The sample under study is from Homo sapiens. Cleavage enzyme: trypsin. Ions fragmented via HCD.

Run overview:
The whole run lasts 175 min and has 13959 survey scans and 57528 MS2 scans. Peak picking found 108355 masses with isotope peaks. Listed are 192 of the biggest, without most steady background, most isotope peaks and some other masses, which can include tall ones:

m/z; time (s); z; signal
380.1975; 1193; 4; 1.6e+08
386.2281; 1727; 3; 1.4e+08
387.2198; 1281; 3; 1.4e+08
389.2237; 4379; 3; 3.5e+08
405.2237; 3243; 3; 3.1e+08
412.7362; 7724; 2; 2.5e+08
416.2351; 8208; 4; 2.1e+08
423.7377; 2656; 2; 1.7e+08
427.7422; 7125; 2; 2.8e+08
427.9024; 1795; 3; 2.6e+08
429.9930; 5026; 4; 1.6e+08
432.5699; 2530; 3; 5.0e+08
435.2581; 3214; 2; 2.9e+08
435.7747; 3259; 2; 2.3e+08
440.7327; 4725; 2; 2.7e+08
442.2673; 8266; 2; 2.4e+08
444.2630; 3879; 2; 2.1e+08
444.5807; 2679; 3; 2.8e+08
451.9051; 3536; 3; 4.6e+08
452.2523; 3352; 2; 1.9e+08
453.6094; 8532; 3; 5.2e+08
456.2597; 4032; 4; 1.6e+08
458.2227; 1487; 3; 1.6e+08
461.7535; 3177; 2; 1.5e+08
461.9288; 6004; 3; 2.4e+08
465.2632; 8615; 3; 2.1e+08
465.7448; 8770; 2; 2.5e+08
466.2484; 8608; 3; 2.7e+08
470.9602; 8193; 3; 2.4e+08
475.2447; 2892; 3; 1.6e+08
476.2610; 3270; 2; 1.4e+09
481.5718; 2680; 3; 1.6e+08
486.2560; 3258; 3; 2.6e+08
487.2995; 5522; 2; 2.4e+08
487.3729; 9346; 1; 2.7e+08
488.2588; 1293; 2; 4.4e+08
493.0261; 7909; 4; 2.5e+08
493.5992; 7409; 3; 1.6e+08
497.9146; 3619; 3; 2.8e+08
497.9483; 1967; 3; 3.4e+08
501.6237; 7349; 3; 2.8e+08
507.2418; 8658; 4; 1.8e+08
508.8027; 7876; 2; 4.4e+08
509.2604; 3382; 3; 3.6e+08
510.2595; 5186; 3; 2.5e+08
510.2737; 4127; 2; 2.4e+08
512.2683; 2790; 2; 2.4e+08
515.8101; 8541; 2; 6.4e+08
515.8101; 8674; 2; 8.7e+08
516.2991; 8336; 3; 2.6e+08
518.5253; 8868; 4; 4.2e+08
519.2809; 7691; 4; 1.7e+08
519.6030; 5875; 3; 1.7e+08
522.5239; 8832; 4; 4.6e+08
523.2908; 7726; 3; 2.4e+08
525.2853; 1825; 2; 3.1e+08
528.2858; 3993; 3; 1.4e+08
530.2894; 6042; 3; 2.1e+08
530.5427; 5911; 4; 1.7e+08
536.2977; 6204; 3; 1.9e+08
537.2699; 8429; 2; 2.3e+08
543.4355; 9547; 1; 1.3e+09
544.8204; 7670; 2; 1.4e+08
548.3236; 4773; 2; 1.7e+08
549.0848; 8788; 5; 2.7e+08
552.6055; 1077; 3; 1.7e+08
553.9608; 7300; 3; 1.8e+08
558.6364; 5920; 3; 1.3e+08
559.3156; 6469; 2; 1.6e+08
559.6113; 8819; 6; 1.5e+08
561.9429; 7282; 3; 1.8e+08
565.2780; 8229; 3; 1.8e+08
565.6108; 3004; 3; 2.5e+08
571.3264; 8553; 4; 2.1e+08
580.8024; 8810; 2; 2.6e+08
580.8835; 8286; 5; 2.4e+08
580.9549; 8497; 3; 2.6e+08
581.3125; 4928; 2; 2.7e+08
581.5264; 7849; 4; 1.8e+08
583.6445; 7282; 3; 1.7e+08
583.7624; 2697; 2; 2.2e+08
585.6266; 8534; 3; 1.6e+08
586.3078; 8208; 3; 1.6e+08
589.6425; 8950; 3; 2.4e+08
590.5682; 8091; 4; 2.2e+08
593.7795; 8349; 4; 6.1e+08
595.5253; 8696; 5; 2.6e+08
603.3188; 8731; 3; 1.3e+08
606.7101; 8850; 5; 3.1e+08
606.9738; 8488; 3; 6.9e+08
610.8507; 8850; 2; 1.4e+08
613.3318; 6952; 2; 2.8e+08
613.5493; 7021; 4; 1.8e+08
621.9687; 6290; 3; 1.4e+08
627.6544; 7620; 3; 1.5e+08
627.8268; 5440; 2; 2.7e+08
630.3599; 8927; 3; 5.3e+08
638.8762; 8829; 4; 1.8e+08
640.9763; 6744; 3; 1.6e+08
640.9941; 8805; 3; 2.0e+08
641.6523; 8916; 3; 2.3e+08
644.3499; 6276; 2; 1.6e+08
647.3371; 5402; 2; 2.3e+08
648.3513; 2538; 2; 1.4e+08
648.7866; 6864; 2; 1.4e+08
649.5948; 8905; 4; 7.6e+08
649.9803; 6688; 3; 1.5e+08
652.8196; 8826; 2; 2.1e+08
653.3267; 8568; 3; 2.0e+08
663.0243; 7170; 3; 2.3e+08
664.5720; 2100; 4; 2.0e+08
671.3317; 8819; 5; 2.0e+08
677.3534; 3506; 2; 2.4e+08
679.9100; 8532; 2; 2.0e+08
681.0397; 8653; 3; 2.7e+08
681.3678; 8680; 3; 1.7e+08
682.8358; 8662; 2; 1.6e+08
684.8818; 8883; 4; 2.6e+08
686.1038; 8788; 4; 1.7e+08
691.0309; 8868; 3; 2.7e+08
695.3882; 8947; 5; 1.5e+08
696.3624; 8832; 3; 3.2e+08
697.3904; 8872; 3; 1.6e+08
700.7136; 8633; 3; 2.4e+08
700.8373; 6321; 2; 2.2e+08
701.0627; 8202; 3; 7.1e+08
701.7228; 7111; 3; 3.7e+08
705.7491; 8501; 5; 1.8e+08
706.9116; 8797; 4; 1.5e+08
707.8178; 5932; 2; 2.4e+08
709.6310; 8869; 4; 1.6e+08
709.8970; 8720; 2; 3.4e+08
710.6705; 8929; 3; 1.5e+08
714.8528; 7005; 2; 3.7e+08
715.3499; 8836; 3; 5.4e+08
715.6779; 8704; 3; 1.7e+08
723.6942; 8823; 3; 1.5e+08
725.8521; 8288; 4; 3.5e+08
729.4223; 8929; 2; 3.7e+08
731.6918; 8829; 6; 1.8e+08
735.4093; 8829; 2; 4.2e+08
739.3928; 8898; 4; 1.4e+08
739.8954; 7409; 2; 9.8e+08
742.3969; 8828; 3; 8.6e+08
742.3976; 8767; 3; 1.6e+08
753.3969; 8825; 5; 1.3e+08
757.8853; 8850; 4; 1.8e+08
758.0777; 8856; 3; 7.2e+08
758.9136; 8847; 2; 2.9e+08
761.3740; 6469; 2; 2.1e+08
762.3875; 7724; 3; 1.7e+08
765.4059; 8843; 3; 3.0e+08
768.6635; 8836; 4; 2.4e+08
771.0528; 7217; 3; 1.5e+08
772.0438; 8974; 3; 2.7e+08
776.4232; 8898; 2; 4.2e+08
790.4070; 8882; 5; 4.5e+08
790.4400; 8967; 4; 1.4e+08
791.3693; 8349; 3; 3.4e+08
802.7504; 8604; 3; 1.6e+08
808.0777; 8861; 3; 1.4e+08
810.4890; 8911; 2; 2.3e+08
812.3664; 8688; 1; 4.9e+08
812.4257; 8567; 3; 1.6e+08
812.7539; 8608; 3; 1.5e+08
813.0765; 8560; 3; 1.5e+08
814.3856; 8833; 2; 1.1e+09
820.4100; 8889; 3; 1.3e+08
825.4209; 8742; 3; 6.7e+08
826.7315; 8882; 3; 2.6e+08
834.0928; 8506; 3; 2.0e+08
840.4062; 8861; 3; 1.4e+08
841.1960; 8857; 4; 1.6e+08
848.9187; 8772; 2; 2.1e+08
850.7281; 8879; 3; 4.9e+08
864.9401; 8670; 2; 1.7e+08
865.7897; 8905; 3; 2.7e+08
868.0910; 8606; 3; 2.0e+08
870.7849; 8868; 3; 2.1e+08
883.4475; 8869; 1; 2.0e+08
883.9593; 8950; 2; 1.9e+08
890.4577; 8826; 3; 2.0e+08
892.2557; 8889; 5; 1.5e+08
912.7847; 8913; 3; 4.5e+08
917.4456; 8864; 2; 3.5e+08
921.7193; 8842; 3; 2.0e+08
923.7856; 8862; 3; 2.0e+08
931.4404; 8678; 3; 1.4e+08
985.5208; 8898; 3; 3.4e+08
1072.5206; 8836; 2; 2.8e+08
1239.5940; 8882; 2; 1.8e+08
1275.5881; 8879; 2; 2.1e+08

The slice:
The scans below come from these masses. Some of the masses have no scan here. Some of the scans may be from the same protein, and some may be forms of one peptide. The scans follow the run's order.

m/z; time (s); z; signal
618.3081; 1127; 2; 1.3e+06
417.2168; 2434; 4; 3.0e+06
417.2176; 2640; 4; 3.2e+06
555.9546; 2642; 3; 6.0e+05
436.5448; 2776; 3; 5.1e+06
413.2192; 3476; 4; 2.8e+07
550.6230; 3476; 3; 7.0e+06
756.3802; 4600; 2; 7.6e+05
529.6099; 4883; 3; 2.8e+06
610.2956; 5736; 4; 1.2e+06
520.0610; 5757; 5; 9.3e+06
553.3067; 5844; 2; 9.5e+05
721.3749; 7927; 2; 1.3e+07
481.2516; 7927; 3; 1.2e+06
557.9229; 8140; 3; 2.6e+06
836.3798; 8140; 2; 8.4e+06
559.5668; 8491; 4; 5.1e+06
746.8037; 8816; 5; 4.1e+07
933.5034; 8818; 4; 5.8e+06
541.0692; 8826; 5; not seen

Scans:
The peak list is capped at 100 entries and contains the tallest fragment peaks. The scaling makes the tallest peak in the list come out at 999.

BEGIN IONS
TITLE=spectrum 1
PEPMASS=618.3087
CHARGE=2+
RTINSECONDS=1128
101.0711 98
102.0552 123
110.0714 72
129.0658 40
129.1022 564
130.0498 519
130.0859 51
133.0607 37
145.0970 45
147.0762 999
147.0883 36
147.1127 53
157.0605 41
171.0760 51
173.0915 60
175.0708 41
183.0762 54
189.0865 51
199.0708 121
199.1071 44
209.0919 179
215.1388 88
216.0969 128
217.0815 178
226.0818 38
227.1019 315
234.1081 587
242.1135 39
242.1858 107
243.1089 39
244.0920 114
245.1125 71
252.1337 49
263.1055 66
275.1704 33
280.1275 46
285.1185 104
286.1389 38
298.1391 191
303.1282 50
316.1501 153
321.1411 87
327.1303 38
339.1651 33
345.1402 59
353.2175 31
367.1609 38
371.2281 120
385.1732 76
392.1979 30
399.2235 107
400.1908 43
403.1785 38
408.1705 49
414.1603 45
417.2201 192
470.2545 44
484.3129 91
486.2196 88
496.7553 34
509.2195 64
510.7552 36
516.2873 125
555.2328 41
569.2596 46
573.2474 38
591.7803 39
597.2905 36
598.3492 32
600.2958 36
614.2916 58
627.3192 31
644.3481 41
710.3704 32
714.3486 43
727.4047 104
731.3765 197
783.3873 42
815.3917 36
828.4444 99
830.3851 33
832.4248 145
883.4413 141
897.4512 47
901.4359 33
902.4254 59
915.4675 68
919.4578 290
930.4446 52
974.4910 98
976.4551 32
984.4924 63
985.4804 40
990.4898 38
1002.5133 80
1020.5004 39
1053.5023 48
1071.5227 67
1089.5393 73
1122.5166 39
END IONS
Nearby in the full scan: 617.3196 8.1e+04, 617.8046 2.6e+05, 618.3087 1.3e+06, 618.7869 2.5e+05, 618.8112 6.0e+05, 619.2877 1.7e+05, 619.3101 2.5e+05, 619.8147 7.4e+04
Assignment: IKEINETSSSQ, probability 0.99
Fragment annotation: 101.0711 is imm Q, 102.0552 is imm E, 129.0658 is y1-H2O, 130.0498 is y1-NH3, 147.0762 is y1, 216.0969 is y2-H2O, 217.0815 is y2-NH3, 234.1081 is y2, 242.1858 is b2, 303.1282 is y3-H2O, 321.1411 is y3, 327.1303 is internal-NET-H2O, 345.1402 is internal-NET, 353.2175 is b3-H2O, 371.2281 is b3, 408.1705 is y4, 484.3129 is b4, 486.2196 is internal-EINE, 509.2195 is y5, 598.3492 is b5, 710.3704 is b6-NH3, 727.4047 is b6, 828.4444 is b7, 915.4675 is b8, 984.4924 is b9-H2O, 985.4804 is b9-NH3, 1002.5133 is b9, 1071.5227 is b10-H2O, 1089.5393 is b10, 1122.5166 is y10

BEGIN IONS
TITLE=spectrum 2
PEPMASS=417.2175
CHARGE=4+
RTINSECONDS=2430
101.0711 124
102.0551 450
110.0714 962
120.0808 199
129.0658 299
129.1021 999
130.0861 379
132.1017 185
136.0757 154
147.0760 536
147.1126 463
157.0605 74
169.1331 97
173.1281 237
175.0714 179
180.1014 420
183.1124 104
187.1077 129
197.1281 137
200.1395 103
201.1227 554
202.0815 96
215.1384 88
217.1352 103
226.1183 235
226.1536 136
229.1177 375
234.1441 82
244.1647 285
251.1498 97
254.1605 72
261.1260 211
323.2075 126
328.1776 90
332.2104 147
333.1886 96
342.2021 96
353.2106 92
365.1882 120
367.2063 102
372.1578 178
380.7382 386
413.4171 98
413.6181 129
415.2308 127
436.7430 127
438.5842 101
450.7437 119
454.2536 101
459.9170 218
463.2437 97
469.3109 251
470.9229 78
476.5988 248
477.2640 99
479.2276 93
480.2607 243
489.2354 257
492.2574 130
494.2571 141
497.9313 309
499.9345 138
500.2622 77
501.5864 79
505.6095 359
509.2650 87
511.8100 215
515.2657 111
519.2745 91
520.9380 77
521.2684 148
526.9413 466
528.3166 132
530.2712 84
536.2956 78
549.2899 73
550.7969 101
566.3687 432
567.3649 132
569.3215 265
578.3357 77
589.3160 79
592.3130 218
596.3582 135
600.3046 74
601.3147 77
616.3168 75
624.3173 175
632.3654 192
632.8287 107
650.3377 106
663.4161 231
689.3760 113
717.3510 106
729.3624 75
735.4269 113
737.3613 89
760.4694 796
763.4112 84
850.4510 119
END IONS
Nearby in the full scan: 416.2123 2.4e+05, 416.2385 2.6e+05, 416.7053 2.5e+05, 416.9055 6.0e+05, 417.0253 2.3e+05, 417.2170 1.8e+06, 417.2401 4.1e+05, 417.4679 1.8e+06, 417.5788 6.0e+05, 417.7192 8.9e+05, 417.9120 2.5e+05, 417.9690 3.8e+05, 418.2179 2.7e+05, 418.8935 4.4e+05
Assignment: SSNLERHLHLM(+15.99)ANK, probability 0.99
Fragment annotation: 102.0551 is imm E, 110.0714 is imm H, 129.1021 is y1-H2O, 130.0861 is y1-NH3, 147.0760 is a2, 147.1126 is y1, 157.0605 is b2-H2O, 175.0714 is b2, 333.1886 is y6-CH4SO^2, 365.1882 is y6^2, 415.2308 is y4-CH4SO, 459.9170 is y11^3, 479.2276 is y4, 497.9313 is y12^3, 526.9413 is y13^3, 528.3166 is y5-CH4SO, 536.2956 is internal-LERH, 592.3130 is y5, 624.3173 is y10-NH3^2, 632.8287 is y10^2, 689.3760 is y11^2, 729.3624 is y6

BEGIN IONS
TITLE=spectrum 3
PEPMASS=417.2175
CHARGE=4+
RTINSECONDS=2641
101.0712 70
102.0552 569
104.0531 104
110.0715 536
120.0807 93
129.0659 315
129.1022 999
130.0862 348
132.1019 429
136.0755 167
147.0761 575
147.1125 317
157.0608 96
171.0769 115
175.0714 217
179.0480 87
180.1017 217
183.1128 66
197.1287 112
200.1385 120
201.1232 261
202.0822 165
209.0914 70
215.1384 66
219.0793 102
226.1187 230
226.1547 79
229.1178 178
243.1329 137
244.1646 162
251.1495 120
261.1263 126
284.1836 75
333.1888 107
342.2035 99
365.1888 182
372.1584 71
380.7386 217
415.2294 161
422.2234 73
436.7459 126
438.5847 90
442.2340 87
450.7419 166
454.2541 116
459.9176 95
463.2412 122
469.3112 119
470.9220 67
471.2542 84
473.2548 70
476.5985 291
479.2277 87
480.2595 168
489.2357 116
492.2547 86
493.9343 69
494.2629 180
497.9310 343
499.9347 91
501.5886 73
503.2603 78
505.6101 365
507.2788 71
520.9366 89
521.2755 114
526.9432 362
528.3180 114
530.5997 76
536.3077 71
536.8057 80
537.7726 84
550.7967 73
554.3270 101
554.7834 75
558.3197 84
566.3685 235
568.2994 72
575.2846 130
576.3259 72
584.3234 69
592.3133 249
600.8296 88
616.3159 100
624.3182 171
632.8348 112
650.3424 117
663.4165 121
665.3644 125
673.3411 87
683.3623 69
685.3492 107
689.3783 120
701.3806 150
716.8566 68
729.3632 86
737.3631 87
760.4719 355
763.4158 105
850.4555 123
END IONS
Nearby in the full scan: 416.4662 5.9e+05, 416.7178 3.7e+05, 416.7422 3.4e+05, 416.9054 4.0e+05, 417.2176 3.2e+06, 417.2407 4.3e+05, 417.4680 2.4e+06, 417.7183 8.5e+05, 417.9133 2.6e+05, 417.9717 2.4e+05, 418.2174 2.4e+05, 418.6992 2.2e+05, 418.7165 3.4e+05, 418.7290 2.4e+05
Same precursor as scan 2, but 4 min later. Shared peaks include that scan's y5, y6, y6^2, y10^2, y11^2, y11^3, y12^3 and y13^3.
Assignment: SSNLERHLHLM(+15.99)ANK, probability 0.99
Fragment annotation: 102.0552 is imm E, 104.0531 is imm M, 110.0715 is imm H, 129.1022 is y1-H2O, 130.0862 is y1-NH3, 147.0761 is a2, 147.1125 is y1, 157.0608 is b2-H2O, 175.0714 is b2, 333.1888 is y6-CH4SO^2, 365.1888 is y6^2, 415.2294 is y4-CH4SO, 422.2234 is y10^3, 459.9176 is y11^3, 479.2277 is y4, 497.9310 is y12^3, 526.9432 is y13^3, 537.7726 is b9^2, 575.2846 is y5-NH3, 592.3133 is y5, 600.8296 is y10-CH4SO^2, 624.3182 is y10-NH3^2, 632.8348 is y10^2, 689.3783 is y11^2, 729.3632 is y6

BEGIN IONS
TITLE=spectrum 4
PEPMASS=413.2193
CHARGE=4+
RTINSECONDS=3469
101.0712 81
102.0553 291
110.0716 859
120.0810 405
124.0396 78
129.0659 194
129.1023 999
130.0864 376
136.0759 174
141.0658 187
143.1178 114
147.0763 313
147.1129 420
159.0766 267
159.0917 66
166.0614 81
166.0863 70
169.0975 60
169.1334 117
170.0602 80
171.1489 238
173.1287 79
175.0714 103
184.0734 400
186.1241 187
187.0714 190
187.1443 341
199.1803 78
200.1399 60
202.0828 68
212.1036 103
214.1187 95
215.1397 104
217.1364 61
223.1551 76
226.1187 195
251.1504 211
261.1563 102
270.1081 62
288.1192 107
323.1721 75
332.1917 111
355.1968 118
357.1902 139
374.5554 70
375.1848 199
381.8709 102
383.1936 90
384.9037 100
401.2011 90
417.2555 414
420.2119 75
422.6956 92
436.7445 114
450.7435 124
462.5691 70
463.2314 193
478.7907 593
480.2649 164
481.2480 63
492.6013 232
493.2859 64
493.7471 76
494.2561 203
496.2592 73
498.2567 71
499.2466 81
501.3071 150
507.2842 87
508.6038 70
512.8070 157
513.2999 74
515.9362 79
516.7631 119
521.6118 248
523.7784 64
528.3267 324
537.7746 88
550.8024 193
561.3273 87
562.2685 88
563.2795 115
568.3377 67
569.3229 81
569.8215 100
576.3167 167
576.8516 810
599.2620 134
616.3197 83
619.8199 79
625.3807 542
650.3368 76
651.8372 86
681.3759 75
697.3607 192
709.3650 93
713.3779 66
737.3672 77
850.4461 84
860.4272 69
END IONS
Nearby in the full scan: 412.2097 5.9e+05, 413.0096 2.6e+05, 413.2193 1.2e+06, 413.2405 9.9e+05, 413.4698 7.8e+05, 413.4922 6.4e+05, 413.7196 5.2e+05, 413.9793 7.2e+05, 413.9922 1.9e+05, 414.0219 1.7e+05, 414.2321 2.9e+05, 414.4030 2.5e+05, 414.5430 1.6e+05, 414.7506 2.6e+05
Relative to scan 2, the neutral mass is about 15.99 Da lighter. The peaks in common include scan 2's b2 and y1. Moved by the same mass, divided by the ion's charge: scan 2's y4 to 463.2314, y5 to 576.3167, y6 to 713.3779, y6^2 to 357.1902, y11^2 to 681.3759.
Assignment: SSNLERHLHLMANK, probability 0.99
Fragment annotation: 102.0553 is imm E, 110.0716 is imm H, 129.1023 is y1-H2O, 130.0864 is y1-NH3, 147.0763 is a2, 147.1129 is y1, 175.0714 is b2, 261.1563 is y2, 332.1917 is y3, 357.1902 is y6^2, 463.2314 is y4, 492.6013 is y12^3, 521.6118 is y13^3, 537.7746 is b9^2, 576.3167 is y5, 616.3197 is y10-NH3^2, 681.3759 is y11^2, 713.3779 is y6

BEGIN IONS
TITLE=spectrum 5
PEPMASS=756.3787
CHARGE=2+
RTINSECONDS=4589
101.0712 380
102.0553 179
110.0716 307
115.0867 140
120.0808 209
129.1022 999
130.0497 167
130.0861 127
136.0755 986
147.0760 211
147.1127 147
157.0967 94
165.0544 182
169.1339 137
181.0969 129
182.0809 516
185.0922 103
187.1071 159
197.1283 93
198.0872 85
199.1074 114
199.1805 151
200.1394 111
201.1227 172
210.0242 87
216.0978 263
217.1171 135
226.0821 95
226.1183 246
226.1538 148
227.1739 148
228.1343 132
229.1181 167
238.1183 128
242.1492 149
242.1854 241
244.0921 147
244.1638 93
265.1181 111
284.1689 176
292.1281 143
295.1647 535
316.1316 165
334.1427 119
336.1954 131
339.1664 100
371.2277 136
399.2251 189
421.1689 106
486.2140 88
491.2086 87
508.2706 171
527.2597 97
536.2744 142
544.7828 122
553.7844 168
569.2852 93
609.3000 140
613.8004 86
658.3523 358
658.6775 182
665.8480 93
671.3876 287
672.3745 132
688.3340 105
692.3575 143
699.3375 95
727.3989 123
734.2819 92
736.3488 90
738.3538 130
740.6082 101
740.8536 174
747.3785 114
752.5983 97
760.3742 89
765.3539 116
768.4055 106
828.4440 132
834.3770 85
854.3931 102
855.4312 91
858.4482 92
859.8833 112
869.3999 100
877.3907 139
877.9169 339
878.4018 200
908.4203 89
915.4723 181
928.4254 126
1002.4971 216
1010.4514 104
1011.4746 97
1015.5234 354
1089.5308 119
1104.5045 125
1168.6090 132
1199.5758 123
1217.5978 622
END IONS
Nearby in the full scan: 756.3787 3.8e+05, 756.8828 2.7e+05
Against scan 1, this peptide measures about 276.14 Da heavier. Shared peaks include that scan's b2, b3, b6, b7, b8, b9 and b10.
Assignment: IKEINETSSSQLY, probability 0.99
Fragment annotation: 101.0712 is imm Q, 102.0553 is imm E, 136.0755 is imm Y, 182.0809 is y1, 242.1854 is b2, 295.1647 is y2, 371.2277 is b3, 536.2744 is b10-H2O^2, 609.3000 is b11^2, 665.8480 is b12^2, 727.3989 is b6, 747.3785 is precursor-H2O^2, 828.4440 is b7, 915.4723 is b8, 1002.4971 is b9, 1010.4514 is y9-H2O, 1089.5308 is b10, 1199.5758 is b11-H2O, 1217.5978 is b11

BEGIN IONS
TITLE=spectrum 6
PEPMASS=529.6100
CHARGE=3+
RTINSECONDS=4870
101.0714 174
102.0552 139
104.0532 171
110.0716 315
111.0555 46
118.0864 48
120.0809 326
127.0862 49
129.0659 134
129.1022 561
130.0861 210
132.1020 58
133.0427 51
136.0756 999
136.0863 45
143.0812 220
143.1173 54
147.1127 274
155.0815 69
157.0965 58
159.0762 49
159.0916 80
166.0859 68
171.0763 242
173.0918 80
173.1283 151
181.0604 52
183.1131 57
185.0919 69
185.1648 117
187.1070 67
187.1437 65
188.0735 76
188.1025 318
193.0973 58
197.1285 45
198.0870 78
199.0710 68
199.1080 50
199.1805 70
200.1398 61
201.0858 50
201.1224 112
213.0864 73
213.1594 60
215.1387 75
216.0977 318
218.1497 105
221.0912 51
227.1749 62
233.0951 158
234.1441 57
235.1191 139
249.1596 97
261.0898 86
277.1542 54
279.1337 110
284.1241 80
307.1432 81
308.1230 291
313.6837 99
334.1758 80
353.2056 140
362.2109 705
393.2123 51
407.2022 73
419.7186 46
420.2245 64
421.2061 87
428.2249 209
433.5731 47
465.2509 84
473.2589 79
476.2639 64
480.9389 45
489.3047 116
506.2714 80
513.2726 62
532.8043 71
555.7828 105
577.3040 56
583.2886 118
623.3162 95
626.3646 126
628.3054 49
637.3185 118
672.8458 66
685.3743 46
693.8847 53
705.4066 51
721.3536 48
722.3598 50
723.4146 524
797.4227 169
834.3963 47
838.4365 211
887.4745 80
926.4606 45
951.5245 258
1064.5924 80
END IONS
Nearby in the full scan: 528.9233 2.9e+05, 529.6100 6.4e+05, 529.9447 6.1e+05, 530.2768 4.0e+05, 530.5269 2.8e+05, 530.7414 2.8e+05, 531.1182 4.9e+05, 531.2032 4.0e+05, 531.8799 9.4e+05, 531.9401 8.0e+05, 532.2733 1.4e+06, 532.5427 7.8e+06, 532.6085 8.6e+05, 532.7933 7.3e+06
Assignment: NTSGYILDPHTAVAK, probability 0.99
Fragment annotation: 110.0716 is imm H, 129.1022 is y1-H2O, 130.0861 is y1-NH3, 136.0756 is imm Y, 147.1127 is y1, 155.0815 is internal-TA-H2O, 173.0918 is internal-TA, 185.0919 is internal-DP-CO, 188.1025 is a2, 193.0973 is internal-GY-CO, 198.0870 is b2-H2O, 199.0710 is b2-NH3, 199.1805 is internal-IL-CO, 200.1398 is y2-H2O, 201.1224 is y2-NH3, 213.0864 is internal-DP, 216.0977 is b2, 218.1497 is y2, 221.0912 is internal-GY, 227.1749 is internal-IL, 235.1191 is internal-PH, 249.1596 is internal-YI-CO, 277.1542 is internal-YI, 308.1230 is internal-SGY, 313.6837 is y6^2, 334.1758 is internal-GYI, 353.2056 is y7-H2O^2, 362.2109 is y7^2, 407.2022 is internal-PHTA, 419.7186 is y8^2, 421.2061 is internal-SGYI, 476.2639 is y9^2, 489.3047 is y5, 506.2714 is internal-PHTAV, 532.8043 is y10^2, 626.3646 is y6, 705.4066 is y7-H2O, 723.4146 is y7, 838.4365 is y8, 951.5245 is y9, 1064.5924 is y10

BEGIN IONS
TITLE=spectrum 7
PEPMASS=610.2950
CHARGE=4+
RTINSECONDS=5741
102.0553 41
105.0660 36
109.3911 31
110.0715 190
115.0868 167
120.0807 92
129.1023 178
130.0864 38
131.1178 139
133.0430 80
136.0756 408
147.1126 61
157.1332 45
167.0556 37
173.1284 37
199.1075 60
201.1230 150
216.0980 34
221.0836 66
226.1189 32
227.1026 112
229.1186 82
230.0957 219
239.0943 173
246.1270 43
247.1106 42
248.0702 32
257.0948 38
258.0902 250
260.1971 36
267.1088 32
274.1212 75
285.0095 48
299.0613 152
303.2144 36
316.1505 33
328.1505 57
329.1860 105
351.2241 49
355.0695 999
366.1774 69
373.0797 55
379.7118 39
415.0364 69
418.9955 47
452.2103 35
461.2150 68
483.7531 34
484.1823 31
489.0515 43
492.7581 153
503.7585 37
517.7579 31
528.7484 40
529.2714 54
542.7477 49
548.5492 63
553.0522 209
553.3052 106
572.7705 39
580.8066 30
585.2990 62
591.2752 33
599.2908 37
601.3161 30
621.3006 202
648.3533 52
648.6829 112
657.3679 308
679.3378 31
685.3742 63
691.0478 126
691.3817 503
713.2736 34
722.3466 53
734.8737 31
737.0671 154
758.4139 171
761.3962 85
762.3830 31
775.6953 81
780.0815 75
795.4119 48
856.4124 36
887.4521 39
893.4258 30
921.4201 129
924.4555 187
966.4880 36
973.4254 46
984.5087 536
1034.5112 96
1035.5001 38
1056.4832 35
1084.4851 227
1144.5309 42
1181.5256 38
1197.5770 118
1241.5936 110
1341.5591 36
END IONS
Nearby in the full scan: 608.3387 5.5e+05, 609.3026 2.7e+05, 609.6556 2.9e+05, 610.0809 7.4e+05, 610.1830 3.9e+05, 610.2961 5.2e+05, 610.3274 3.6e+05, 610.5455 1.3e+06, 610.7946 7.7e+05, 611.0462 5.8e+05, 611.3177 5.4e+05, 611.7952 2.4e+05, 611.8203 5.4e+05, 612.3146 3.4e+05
Assignment: IC(+57.02)EGFRASLYPC(+57.02)PETPQERK, probability 0.99
Fragment annotation: 102.0553 is imm E, 120.0807 is imm F, 129.1023 is y1-H2O, 130.0864 is y1-NH3, 133.0430 is imm C(cam), 136.0756 is imm Y, 147.1126 is y1, 246.1270 is a2, 274.1212 is b2, 303.2144 is y2, 328.1505 is internal-PET, 329.1860 is y5^2, 379.7118 is y6^2, 452.2103 is b8-H2O^2, 461.2150 is b8^2, 483.7531 is y8-H2O^2, 484.1823 is internal-PC(+57.02)PE, 492.7581 is y8^2, 517.7579 is b9^2, 572.7705 is y9^2, 599.2908 is b10^2, 621.3006 is y10^2, 657.3679 is y5, 679.3378 is y17^3, 722.3466 is y18^3, 758.4139 is y6, 775.6953 is y19^3, 887.4521 is y7, 893.4258 is a8, 921.4201 is b8, 966.4880 is y8-H2O, 984.5087 is y8, 1034.5112 is b9, 1144.5309 is y9, 1197.5770 is b10, 1241.5936 is y10

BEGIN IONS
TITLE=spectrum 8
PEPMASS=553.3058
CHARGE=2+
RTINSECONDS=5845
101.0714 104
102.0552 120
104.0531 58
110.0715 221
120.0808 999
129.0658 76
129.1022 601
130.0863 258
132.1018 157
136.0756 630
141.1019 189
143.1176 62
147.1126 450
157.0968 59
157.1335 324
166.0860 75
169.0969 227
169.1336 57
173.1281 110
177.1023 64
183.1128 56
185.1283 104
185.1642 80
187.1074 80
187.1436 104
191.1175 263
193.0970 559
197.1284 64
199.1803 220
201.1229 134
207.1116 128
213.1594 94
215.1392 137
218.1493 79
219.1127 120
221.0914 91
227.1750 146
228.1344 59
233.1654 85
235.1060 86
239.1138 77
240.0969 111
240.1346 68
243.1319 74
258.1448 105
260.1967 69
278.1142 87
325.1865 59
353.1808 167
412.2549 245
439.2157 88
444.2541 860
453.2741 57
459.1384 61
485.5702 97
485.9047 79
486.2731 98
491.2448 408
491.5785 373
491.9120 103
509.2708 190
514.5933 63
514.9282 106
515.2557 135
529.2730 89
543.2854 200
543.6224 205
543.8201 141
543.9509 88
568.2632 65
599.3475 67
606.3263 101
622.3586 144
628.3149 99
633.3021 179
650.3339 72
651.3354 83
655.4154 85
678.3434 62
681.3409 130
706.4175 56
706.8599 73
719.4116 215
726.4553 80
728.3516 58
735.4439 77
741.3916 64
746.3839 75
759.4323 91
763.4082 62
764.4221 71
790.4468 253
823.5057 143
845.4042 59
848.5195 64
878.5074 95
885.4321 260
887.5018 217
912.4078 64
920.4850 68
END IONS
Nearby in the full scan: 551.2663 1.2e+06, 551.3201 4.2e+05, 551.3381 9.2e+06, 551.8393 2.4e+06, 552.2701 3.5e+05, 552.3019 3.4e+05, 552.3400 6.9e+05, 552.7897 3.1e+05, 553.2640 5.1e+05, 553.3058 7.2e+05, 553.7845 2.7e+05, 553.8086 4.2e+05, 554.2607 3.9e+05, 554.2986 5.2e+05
Assignment: FAPAIM(+15.99)QALK, probability 0.99
Fragment annotation: 101.0714 is imm Q, 104.0531 is imm M, 120.0808 is imm F, 129.1022 is y1-H2O, 130.0863 is y1-NH3, 147.1126 is y1, 191.1175 is a2, 219.1127 is b2, 240.1346 is internal-APA, 260.1967 is y2, 412.2549 is y8-CH4SO^2, 444.2541 is y8^2, 606.3263 is y5, 628.3149 is internal-PAIM(+15.99)QA, 655.4154 is y6-CH4SO, 719.4116 is y6, 726.4553 is y7-CH4SO, 790.4468 is y7, 823.5057 is y8-CH4SO, 887.5018 is y8

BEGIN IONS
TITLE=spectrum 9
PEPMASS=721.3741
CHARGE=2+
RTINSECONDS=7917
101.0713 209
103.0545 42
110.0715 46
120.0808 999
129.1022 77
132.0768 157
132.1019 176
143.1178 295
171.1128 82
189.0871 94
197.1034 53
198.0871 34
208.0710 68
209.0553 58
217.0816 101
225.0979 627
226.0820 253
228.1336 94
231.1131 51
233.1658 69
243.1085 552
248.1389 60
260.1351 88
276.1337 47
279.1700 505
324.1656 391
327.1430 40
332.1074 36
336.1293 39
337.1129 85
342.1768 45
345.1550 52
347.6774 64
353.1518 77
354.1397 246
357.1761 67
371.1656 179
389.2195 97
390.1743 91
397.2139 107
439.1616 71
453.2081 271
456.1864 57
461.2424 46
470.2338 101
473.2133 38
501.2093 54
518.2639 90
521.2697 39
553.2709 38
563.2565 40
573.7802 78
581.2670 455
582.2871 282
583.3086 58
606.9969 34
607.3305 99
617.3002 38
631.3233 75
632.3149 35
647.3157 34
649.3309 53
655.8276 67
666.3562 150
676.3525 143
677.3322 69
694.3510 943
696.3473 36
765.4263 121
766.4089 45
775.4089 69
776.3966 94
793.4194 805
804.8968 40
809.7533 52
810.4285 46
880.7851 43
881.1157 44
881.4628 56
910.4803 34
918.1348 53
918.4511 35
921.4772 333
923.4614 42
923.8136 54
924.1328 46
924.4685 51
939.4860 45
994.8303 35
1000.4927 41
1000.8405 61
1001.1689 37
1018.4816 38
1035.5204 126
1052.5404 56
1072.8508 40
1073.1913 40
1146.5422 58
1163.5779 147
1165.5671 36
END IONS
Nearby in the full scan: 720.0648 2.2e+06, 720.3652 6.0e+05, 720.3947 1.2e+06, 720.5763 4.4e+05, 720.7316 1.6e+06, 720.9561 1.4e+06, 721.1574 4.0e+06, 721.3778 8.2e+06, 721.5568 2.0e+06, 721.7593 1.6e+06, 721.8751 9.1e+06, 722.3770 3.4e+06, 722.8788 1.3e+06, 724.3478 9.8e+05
Assignment: SHVEQLVQNQFI, probability 0.99
Fragment annotation: 101.0713 is imm Q, 110.0715 is imm H, 120.0808 is imm F, 132.1019 is y1, 197.1034 is a2, 225.0979 is b2, 228.1336 is internal-VQ, 243.1085 is internal-QN, 248.1389 is internal-QF-CO, 276.1337 is internal-QF, 279.1700 is y2, 324.1656 is b3, 342.1768 is internal-VQN, 347.6774 is b6^2, 357.1761 is internal-VEQ, 371.1656 is internal-QNQ, 389.2195 is y3-H2O, 390.1743 is internal-NQF, 397.2139 is b7^2, 453.2081 is b4, 461.2424 is b8^2, 470.2338 is internal-VQNQ, 518.2639 is b9^2, 521.2697 is y4, 553.2709 is a5, 563.2565 is b5-H2O, 573.7802 is b10-NH3^2, 581.2670 is b5, 582.2871 is b10^2, 647.3157 is b11-NH3^2, 649.3309 is y5, 655.8276 is b11^2, 666.3562 is a6, 694.3510 is b6, 765.4263 is a7, 775.4089 is b7-H2O, 776.3966 is b7-NH3, 793.4194 is b7, 921.4772 is b8, 1035.5204 is b9, 1146.5422 is b10-NH3, 1163.5779 is b10

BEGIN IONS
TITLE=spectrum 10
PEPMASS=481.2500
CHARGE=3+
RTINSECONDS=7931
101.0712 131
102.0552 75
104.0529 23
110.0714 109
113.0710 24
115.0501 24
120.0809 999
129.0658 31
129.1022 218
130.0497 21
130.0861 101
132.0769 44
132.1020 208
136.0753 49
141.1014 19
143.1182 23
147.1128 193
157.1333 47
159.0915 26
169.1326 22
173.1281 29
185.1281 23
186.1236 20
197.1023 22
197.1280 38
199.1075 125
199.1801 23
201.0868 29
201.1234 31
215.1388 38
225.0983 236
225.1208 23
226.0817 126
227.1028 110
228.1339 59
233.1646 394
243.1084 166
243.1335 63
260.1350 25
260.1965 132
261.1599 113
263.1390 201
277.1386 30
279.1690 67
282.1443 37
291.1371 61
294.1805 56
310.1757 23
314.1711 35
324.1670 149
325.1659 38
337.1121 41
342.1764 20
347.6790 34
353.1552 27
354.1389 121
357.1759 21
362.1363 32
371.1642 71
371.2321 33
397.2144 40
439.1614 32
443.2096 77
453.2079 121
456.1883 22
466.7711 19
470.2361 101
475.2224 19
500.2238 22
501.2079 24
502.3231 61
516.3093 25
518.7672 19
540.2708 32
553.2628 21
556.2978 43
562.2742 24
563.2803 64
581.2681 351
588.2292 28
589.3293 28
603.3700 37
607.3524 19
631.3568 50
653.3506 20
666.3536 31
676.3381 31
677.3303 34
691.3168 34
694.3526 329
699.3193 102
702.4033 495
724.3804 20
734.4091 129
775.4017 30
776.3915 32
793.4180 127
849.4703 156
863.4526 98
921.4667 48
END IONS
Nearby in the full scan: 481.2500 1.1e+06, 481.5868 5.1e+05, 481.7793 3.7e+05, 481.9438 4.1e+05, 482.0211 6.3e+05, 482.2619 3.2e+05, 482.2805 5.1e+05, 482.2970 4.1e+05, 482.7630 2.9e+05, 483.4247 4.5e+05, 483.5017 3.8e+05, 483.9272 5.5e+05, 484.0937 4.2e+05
The same neutral mass as scan 9, at another charge and at about the same time. Recurring here: scan 9's b4, b5, b6, b6^2, b7, b7^2, y1 and y2.
Assignment: SHVEQLVQNQFI, probability 0.99
Fragment annotation: 101.0712 is imm Q, 102.0552 is imm E, 110.0714 is imm H, 120.0809 is imm F, 132.1020 is y1, 197.1023 is a2, 225.0983 is b2, 261.1599 is y2-H2O, 279.1690 is y2, 291.1371 is b5^2, 324.1670 is b3, 342.1764 is internal-VQN, 347.6790 is b6^2, 357.1759 is internal-VEQ, 371.1642 is internal-QNQ, 397.2144 is b7^2, 453.2079 is b4, 470.2361 is internal-VQNQ, 581.2681 is b5, 666.3536 is a6, 676.3381 is b6-H2O, 677.3303 is b6-NH3, 694.3526 is b6, 775.4017 is b7-H2O, 776.3915 is b7-NH3, 793.4180 is b7

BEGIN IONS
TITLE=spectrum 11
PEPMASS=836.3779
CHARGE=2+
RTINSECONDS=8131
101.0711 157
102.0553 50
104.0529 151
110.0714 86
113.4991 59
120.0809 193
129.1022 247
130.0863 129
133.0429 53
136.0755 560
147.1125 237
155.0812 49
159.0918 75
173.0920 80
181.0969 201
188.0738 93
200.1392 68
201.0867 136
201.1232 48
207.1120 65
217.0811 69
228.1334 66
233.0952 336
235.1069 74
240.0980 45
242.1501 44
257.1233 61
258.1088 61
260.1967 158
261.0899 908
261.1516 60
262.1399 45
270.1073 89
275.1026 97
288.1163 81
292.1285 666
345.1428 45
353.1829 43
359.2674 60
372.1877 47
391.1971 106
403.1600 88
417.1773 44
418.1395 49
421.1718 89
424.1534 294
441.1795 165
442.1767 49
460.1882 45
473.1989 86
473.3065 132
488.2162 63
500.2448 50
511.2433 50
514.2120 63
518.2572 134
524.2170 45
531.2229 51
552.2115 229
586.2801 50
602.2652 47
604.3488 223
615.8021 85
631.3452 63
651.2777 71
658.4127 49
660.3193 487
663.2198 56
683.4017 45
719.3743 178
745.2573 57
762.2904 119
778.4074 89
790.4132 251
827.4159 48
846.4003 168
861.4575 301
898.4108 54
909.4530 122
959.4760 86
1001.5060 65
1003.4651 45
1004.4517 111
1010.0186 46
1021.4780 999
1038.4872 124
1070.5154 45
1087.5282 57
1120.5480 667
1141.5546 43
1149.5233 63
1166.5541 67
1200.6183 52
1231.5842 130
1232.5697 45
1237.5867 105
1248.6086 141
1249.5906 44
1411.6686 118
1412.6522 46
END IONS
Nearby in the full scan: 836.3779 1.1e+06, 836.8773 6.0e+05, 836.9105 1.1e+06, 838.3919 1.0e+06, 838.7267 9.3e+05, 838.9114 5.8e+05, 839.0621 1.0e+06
Assignment: MEYQVC(+57.02)AADMNVLK, probability 0.99
Fragment annotation: 101.0711 is imm Q, 102.0553 is imm E, 104.0529 is imm M, 129.1022 is y1-H2O, 130.0863 is y1-NH3, 133.0429 is imm C(cam), 136.0755 is imm Y, 147.1125 is y1, 200.1392 is internal-QV-CO, 228.1334 is internal-QV, 233.0952 is a2, 258.1088 is internal-AAD, 260.1967 is y2, 261.0899 is b2, 292.1285 is internal-YQ, 359.2674 is y3, 391.1971 is internal-YQV, 403.1600 is internal-EYQ-H2O, 418.1395 is internal-C(+57.02)AAD, 421.1718 is internal-EYQ, 424.1534 is b3, 460.1882 is internal-DMNV, 473.3065 is y4, 511.2433 is y9^2, 524.2170 is a4, 552.2115 is b4, 604.3488 is y5, 615.8021 is y11-H2O^2, 651.2777 is b5, 719.3743 is y6, 790.4132 is y7, 1003.4651 is y9-H2O, 1004.4517 is y9-NH3, 1021.4780 is y9, 1120.5480 is y10, 1231.5842 is y11-NH3, 1248.6086 is y11, 1411.6686 is y12

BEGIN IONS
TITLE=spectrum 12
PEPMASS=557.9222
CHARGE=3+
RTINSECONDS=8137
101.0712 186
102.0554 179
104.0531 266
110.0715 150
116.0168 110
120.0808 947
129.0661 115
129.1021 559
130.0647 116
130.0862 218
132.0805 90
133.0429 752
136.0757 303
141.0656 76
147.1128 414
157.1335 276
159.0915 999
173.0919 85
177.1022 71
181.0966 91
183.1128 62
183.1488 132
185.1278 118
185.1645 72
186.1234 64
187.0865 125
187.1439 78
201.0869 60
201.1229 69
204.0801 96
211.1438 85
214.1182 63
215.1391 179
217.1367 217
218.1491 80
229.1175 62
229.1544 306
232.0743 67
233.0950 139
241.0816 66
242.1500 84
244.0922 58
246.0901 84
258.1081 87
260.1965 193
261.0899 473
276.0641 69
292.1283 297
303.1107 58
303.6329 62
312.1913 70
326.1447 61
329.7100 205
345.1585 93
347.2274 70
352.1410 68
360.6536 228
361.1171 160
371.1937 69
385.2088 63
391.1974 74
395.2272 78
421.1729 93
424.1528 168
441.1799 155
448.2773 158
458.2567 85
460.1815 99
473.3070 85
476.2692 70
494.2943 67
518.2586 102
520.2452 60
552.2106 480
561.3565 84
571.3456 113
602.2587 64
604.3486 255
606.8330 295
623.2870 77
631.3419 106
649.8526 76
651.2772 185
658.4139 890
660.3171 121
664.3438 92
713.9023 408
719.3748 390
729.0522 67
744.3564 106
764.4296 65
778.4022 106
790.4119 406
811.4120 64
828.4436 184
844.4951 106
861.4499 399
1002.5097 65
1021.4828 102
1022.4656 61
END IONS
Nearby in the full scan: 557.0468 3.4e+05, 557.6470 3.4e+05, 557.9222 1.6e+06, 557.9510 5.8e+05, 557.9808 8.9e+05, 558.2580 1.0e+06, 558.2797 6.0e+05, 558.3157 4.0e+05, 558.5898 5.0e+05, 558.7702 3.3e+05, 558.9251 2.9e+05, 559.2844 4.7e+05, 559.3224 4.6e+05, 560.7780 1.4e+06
The same neutral mass as scan 11, at another charge and at about the same time. Shared peaks include that scan's b5, y1, y2, y4, y5, y6, y7 and y9.
Assignment: MEYQVC(+57.02)AADMNVLK, probability 0.99
Fragment annotation: 101.0712 is imm Q, 102.0554 is imm E, 104.0531 is imm M, 129.1021 is y1-H2O, 130.0862 is y1-NH3, 133.0429 is imm C(cam), 136.0757 is imm Y, 147.1128 is y1, 233.0950 is a2, 258.1081 is internal-AAD, 260.1965 is y2, 261.0899 is b2, 303.1107 is internal-C(+57.02)AA, 345.1585 is internal-MNV, 361.1171 is internal-DMN, 391.1974 is internal-YQV, 421.1729 is internal-EYQ, 424.1528 is b3, 473.3070 is y4, 552.2106 is b4, 604.3486 is y5, 623.2870 is a5, 651.2772 is b5, 719.3748 is y6, 790.4119 is y7, 861.4499 is y8, 1021.4828 is y9
Looks chimeric with: TKEVLQEWPLTTVK/3 at m/z 557.98, with 347.2274 is y3, 448.2773 is y4, 458.2567 is b4, 561.3565 is y5, 571.3456 is b5, 658.4139 is y6, 828.4436 is b7, 844.4951 is y7

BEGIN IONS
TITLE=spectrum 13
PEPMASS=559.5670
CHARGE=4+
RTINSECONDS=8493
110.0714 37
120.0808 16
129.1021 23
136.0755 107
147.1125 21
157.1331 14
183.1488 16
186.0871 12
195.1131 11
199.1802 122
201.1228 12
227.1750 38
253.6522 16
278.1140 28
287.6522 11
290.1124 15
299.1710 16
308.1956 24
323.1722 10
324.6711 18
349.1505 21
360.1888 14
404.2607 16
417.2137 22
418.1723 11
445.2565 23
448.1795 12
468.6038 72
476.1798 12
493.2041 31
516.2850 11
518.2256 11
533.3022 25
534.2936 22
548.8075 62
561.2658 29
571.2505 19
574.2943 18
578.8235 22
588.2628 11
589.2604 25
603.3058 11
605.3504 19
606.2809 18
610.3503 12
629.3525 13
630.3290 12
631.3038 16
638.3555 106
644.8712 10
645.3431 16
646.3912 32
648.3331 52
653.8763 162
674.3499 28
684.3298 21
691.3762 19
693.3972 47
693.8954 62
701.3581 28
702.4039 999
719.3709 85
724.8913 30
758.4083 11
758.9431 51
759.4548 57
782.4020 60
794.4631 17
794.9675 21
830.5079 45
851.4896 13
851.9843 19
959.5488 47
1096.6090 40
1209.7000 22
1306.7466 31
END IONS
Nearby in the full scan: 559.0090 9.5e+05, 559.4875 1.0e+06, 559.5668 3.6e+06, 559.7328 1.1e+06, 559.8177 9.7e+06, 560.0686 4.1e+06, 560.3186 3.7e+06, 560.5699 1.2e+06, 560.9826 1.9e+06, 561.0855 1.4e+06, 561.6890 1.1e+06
Assignment: LLGSYNALPPLHEALLERTK, probability 0.99
Fragment annotation: 110.0714 is imm H, 129.1021 is y1-H2O, 136.0755 is imm Y, 147.1125 is y1, 186.0871 is internal-NA, 195.1131 is internal-PP, 199.1802 is a2, 227.1750 is b2, 278.1140 is internal-YN, 299.1710 is internal-NAL, 308.1956 is internal-LPP, 349.1505 is internal-YNA, 404.2607 is y3, 445.2565 is internal-PPLH, 468.6038 is y12^3, 516.2850 is b5-H2O, 533.3022 is y4, 534.2936 is b5, 548.8075 is y9^2, 574.2943 is internal-PPLHE, 605.3504 is y10^2, 630.3290 is b6-H2O, 631.3038 is b6-NH3, 644.8712 is y11-H2O^2, 646.3912 is y5, 648.3331 is b6, 653.8763 is y11^2, 691.3762 is a7, 693.3972 is y12-H2O^2, 693.8954 is y12-NH3^2, 701.3581 is b7-H2O, 702.4039 is y12^2, 719.3709 is b7, 758.9431 is y13^2, 794.4631 is y14^2, 794.9675 is y14^2+i, 830.5079 is y7, 851.4896 is y15^2, 851.9843 is b16^2, 959.5488 is y8, 1096.6090 is y9, 1209.7000 is y10, 1306.7466 is y11

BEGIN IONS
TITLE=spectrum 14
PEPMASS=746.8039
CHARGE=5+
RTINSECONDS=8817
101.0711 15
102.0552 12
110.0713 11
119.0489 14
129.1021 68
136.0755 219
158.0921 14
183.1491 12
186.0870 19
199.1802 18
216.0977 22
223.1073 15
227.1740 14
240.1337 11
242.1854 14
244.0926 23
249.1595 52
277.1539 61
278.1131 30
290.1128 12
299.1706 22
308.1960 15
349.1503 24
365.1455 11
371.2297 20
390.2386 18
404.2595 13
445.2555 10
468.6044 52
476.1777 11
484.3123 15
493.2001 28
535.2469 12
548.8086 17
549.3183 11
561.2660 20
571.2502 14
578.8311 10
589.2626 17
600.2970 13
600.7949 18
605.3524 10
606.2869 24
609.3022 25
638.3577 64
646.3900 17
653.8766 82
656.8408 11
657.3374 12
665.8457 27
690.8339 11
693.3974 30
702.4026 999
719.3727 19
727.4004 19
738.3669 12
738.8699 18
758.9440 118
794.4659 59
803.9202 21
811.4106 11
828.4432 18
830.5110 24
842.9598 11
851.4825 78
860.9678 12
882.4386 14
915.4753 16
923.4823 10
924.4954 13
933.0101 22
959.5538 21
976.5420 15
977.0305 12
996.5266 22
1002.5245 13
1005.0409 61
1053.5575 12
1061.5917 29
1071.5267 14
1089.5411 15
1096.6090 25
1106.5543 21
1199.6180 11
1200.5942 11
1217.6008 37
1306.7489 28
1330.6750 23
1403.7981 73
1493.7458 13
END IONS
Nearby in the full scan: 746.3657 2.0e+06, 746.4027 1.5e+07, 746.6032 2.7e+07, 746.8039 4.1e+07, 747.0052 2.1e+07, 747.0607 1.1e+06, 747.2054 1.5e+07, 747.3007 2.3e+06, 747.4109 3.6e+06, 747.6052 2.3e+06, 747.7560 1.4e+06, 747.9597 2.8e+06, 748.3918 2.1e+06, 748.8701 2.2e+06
Assignment: IKEINETSSSQLYLLGSYNALPPLHEALLERTK as its M+2 isotope, probability 0.99
Fragment annotation: 101.0711 is imm Q, 102.0552 is imm E, 110.0713 is imm H, 129.1021 is y1-H2O, 136.0755 is imm Y, 158.0921 is internal-NA-CO, 186.0870 is internal-NA, 199.1802 is internal-LL-CO, 216.0977 is internal-SQ, 227.1740 is internal-LL, 242.1854 is b2, 244.0926 is internal-NE, 249.1595 is internal-LY-CO, 277.1539 is internal-LY, 278.1131 is internal-YN, 299.1706 is internal-NAL, 308.1960 is internal-LPP, 349.1503 is internal-YNA, 365.1455 is internal-SYN, 371.2297 is b3, 390.2386 is internal-LYL, 404.2595 is y3, 445.2555 is internal-PPLH, 468.6044 is y12^3, 484.3123 is b4, 548.8086 is y9^2, 600.2970 is b11-H2O^2, 600.7949 is b11-NH3^2, 605.3524 is y10^2, 609.3022 is b11^2, 646.3900 is y5, 653.8766 is y11^2, 656.8408 is b12-H2O^2, 657.3374 is b12-NH3^2, 665.8457 is b12^2, 693.3974 is y12-H2O^2, 702.4026 is y12^2, 727.4004 is b6, 738.3669 is b13-H2O^2, 738.8699 is b13-NH3^2, 758.9440 is y13^2, 794.4659 is y14^2, 803.9202 is b14^2, 811.4106 is b7-NH3, 828.4432 is b7, 830.5110 is y7, 842.9598 is y15-NH3^2, 851.4825 is y15^2, 915.4753 is b8, 923.4823 is b17-H2O^2, 924.4954 is y16-NH3^2, 933.0101 is y16^2, 959.5538 is y8, 976.5420 is y17^2, 996.5266 is y18-NH3^2, 1005.0409 is y18^2, 1061.5917 is y19^2, 1071.5267 is b10-H2O, 1089.5411 is b10, 1096.6090 is y9, 1106.5543 is b20^2, 1217.6008 is b11, 1306.7489 is y11, 1330.6750 is b12, 1403.7981 is y12, 1493.7458 is b13

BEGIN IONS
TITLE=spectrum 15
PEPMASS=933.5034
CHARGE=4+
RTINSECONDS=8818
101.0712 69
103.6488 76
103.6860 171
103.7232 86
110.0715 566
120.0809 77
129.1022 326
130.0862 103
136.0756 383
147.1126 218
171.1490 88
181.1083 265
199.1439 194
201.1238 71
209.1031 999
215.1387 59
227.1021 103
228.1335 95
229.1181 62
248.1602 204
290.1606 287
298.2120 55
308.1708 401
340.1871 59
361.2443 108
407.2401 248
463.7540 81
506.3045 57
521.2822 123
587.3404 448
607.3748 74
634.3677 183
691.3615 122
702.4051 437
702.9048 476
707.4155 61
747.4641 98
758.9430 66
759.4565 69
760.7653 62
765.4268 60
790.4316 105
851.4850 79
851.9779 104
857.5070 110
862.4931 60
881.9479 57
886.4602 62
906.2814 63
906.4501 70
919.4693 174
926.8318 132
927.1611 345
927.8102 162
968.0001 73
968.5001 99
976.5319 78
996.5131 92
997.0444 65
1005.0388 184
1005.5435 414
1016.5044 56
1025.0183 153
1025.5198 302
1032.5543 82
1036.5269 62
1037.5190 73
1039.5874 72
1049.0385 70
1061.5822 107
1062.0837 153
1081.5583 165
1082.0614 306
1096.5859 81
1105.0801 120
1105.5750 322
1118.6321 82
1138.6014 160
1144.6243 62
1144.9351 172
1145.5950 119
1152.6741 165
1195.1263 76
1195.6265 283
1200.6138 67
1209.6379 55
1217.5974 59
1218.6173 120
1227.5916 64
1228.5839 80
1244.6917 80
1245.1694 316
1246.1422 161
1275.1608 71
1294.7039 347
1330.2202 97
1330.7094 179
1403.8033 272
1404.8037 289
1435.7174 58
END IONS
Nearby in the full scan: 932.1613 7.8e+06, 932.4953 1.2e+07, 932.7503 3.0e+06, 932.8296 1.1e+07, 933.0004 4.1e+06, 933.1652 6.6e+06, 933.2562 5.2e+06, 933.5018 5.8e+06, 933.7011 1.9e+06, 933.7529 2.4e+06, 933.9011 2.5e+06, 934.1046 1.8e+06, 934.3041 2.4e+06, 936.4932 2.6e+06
Assignment: IKEINETSSSQLYLLGSYNALPPLHEALLERTK as its M+3 isotope, probability 0.85 / something unlisted, probability 0.15
Fragment annotation: 101.0712 is imm Q, 110.0715 is imm H, 129.1022 is y1-H2O, 130.0862 is y1-NH3, 136.0756 is imm Y, 147.1126 is y1, 248.1602 is y2, 298.2120 is internal-ALL, 407.2401 is y7-NH3^2, 506.3045 is y13^3, 702.4051 is y12^2, 702.9048 is y12^2+i, 758.9430 is y13^2, 851.4850 is y15^2, 976.5319 is y17^2, 996.5131 is y18-NH3^2, 1005.0388 is y18^2, 1005.5435 is y18^2+i, 1061.5822 is y19^2, 1062.0837 is y19^2+i, 1217.5974 is b11, 1403.8033 is y12, 1404.8037 is y12+i

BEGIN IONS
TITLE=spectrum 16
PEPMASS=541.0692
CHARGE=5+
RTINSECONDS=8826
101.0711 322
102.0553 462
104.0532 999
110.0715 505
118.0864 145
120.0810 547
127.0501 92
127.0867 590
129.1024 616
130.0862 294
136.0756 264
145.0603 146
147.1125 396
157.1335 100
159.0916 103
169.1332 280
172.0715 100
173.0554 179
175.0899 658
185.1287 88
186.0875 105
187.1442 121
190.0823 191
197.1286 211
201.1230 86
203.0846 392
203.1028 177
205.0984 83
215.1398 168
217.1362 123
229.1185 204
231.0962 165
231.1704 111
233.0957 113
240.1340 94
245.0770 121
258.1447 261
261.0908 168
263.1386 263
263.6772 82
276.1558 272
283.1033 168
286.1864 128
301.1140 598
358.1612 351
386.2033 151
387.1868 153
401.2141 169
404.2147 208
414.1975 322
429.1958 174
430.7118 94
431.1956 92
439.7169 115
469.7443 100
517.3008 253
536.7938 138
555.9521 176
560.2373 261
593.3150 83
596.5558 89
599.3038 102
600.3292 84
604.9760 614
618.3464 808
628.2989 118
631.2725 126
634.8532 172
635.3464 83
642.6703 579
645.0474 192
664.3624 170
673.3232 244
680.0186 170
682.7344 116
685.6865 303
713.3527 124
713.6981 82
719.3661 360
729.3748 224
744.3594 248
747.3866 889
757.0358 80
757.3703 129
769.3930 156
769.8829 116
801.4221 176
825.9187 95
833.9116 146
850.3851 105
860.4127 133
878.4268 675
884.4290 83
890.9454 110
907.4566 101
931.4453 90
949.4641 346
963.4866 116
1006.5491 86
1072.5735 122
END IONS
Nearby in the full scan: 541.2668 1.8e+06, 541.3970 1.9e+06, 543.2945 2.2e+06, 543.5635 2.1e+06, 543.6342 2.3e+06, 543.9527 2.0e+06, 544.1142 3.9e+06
Assignment: DGQLMTELFNRLESQHHFQIEK as its M+1 isotope, probability 0.65 / DGQLMTELFN(+0.98)RLESQHHFQIEK, probability 0.20 / DGQLMTELFNRLESQ(+0.98)HHFQIEK, probability 0.05
Fragment annotation under the best match: 101.0711 is imm Q, 102.0553 is imm E, 104.0532 is imm M, 110.0715 is imm H, 120.0810 is imm F, 129.1024 is y1-H2O, 130.0862 is y1-NH3, 145.0603 is a2, 147.1125 is y1, 173.0554 is b2, 258.1447 is y2-H2O, 276.1558 is y2, 283.1033 is b3-H2O, 301.1140 is b3, 386.2033 is a4, 401.2141 is y6^2, 414.1975 is b4, 469.7443 is y7^2, 517.3008 is y4, 555.9521 is y13^3, 604.9760 is y14^3, 642.6703 is y15^3, 664.3624 is y5, 685.6865 is y16^3, 719.3661 is y17^3, 801.4221 is y6

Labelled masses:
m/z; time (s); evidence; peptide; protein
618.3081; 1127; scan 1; IKEINETSSSQ; THNSL1
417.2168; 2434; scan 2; SSNLERHLHLM(+15.99)ANK; THNSL1
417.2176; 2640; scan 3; SSNLERHLHLM(+15.99)ANK; THNSL1
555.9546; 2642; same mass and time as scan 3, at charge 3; SSNLERHLHLM(+15.99)ANK; THNSL1
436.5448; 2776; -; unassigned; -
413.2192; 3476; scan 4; SSNLERHLHLMANK; THNSL1
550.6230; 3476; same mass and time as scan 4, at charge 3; SSNLERHLHLMANK; THNSL1
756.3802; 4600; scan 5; IKEINETSSSQLY; THNSL1
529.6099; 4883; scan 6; NTSGYILDPHTAVAK; THNSL1
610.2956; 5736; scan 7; IC(+57.02)EGFRASLYPC(+57.02)PETPQERK; ATP6V0A1
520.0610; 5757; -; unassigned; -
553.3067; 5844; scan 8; FAPAIM(+15.99)QALK; THNSL1
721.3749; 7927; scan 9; SHVEQLVQNQFI; THNSL1
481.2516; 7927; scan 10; SHVEQLVQNQFI; THNSL1
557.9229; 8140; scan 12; MEYQVC(+57.02)AADMNVLK; THNSL1
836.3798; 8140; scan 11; MEYQVC(+57.02)AADMNVLK; THNSL1
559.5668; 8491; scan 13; LLGSYNALPPLHEALLERTK; THNSL1
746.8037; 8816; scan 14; IKEINETSSSQLYLLGSYNALPPLHEALLERTK as its M+2 isotope; THNSL1
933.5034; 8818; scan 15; IKEINETSSSQLYLLGSYNALPPLHEALLERTK as its M+3 isotope; THNSL1
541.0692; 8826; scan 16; DGQLMTELFNRLESQHHFQIEK as its M+1 isotope (uncertain); THNSL1

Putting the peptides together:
- Scans 1, 2, 3, 4, 5, 6, 8, 9, 10, 11, 12, 13, 14, 15 and 16: 10 peptides of Threonine synthase-like 1 (THNSL1, Q8IYQ7). These scans cover residues 569-604, 633-647, 671-713 and 718-743 of its 743 residues.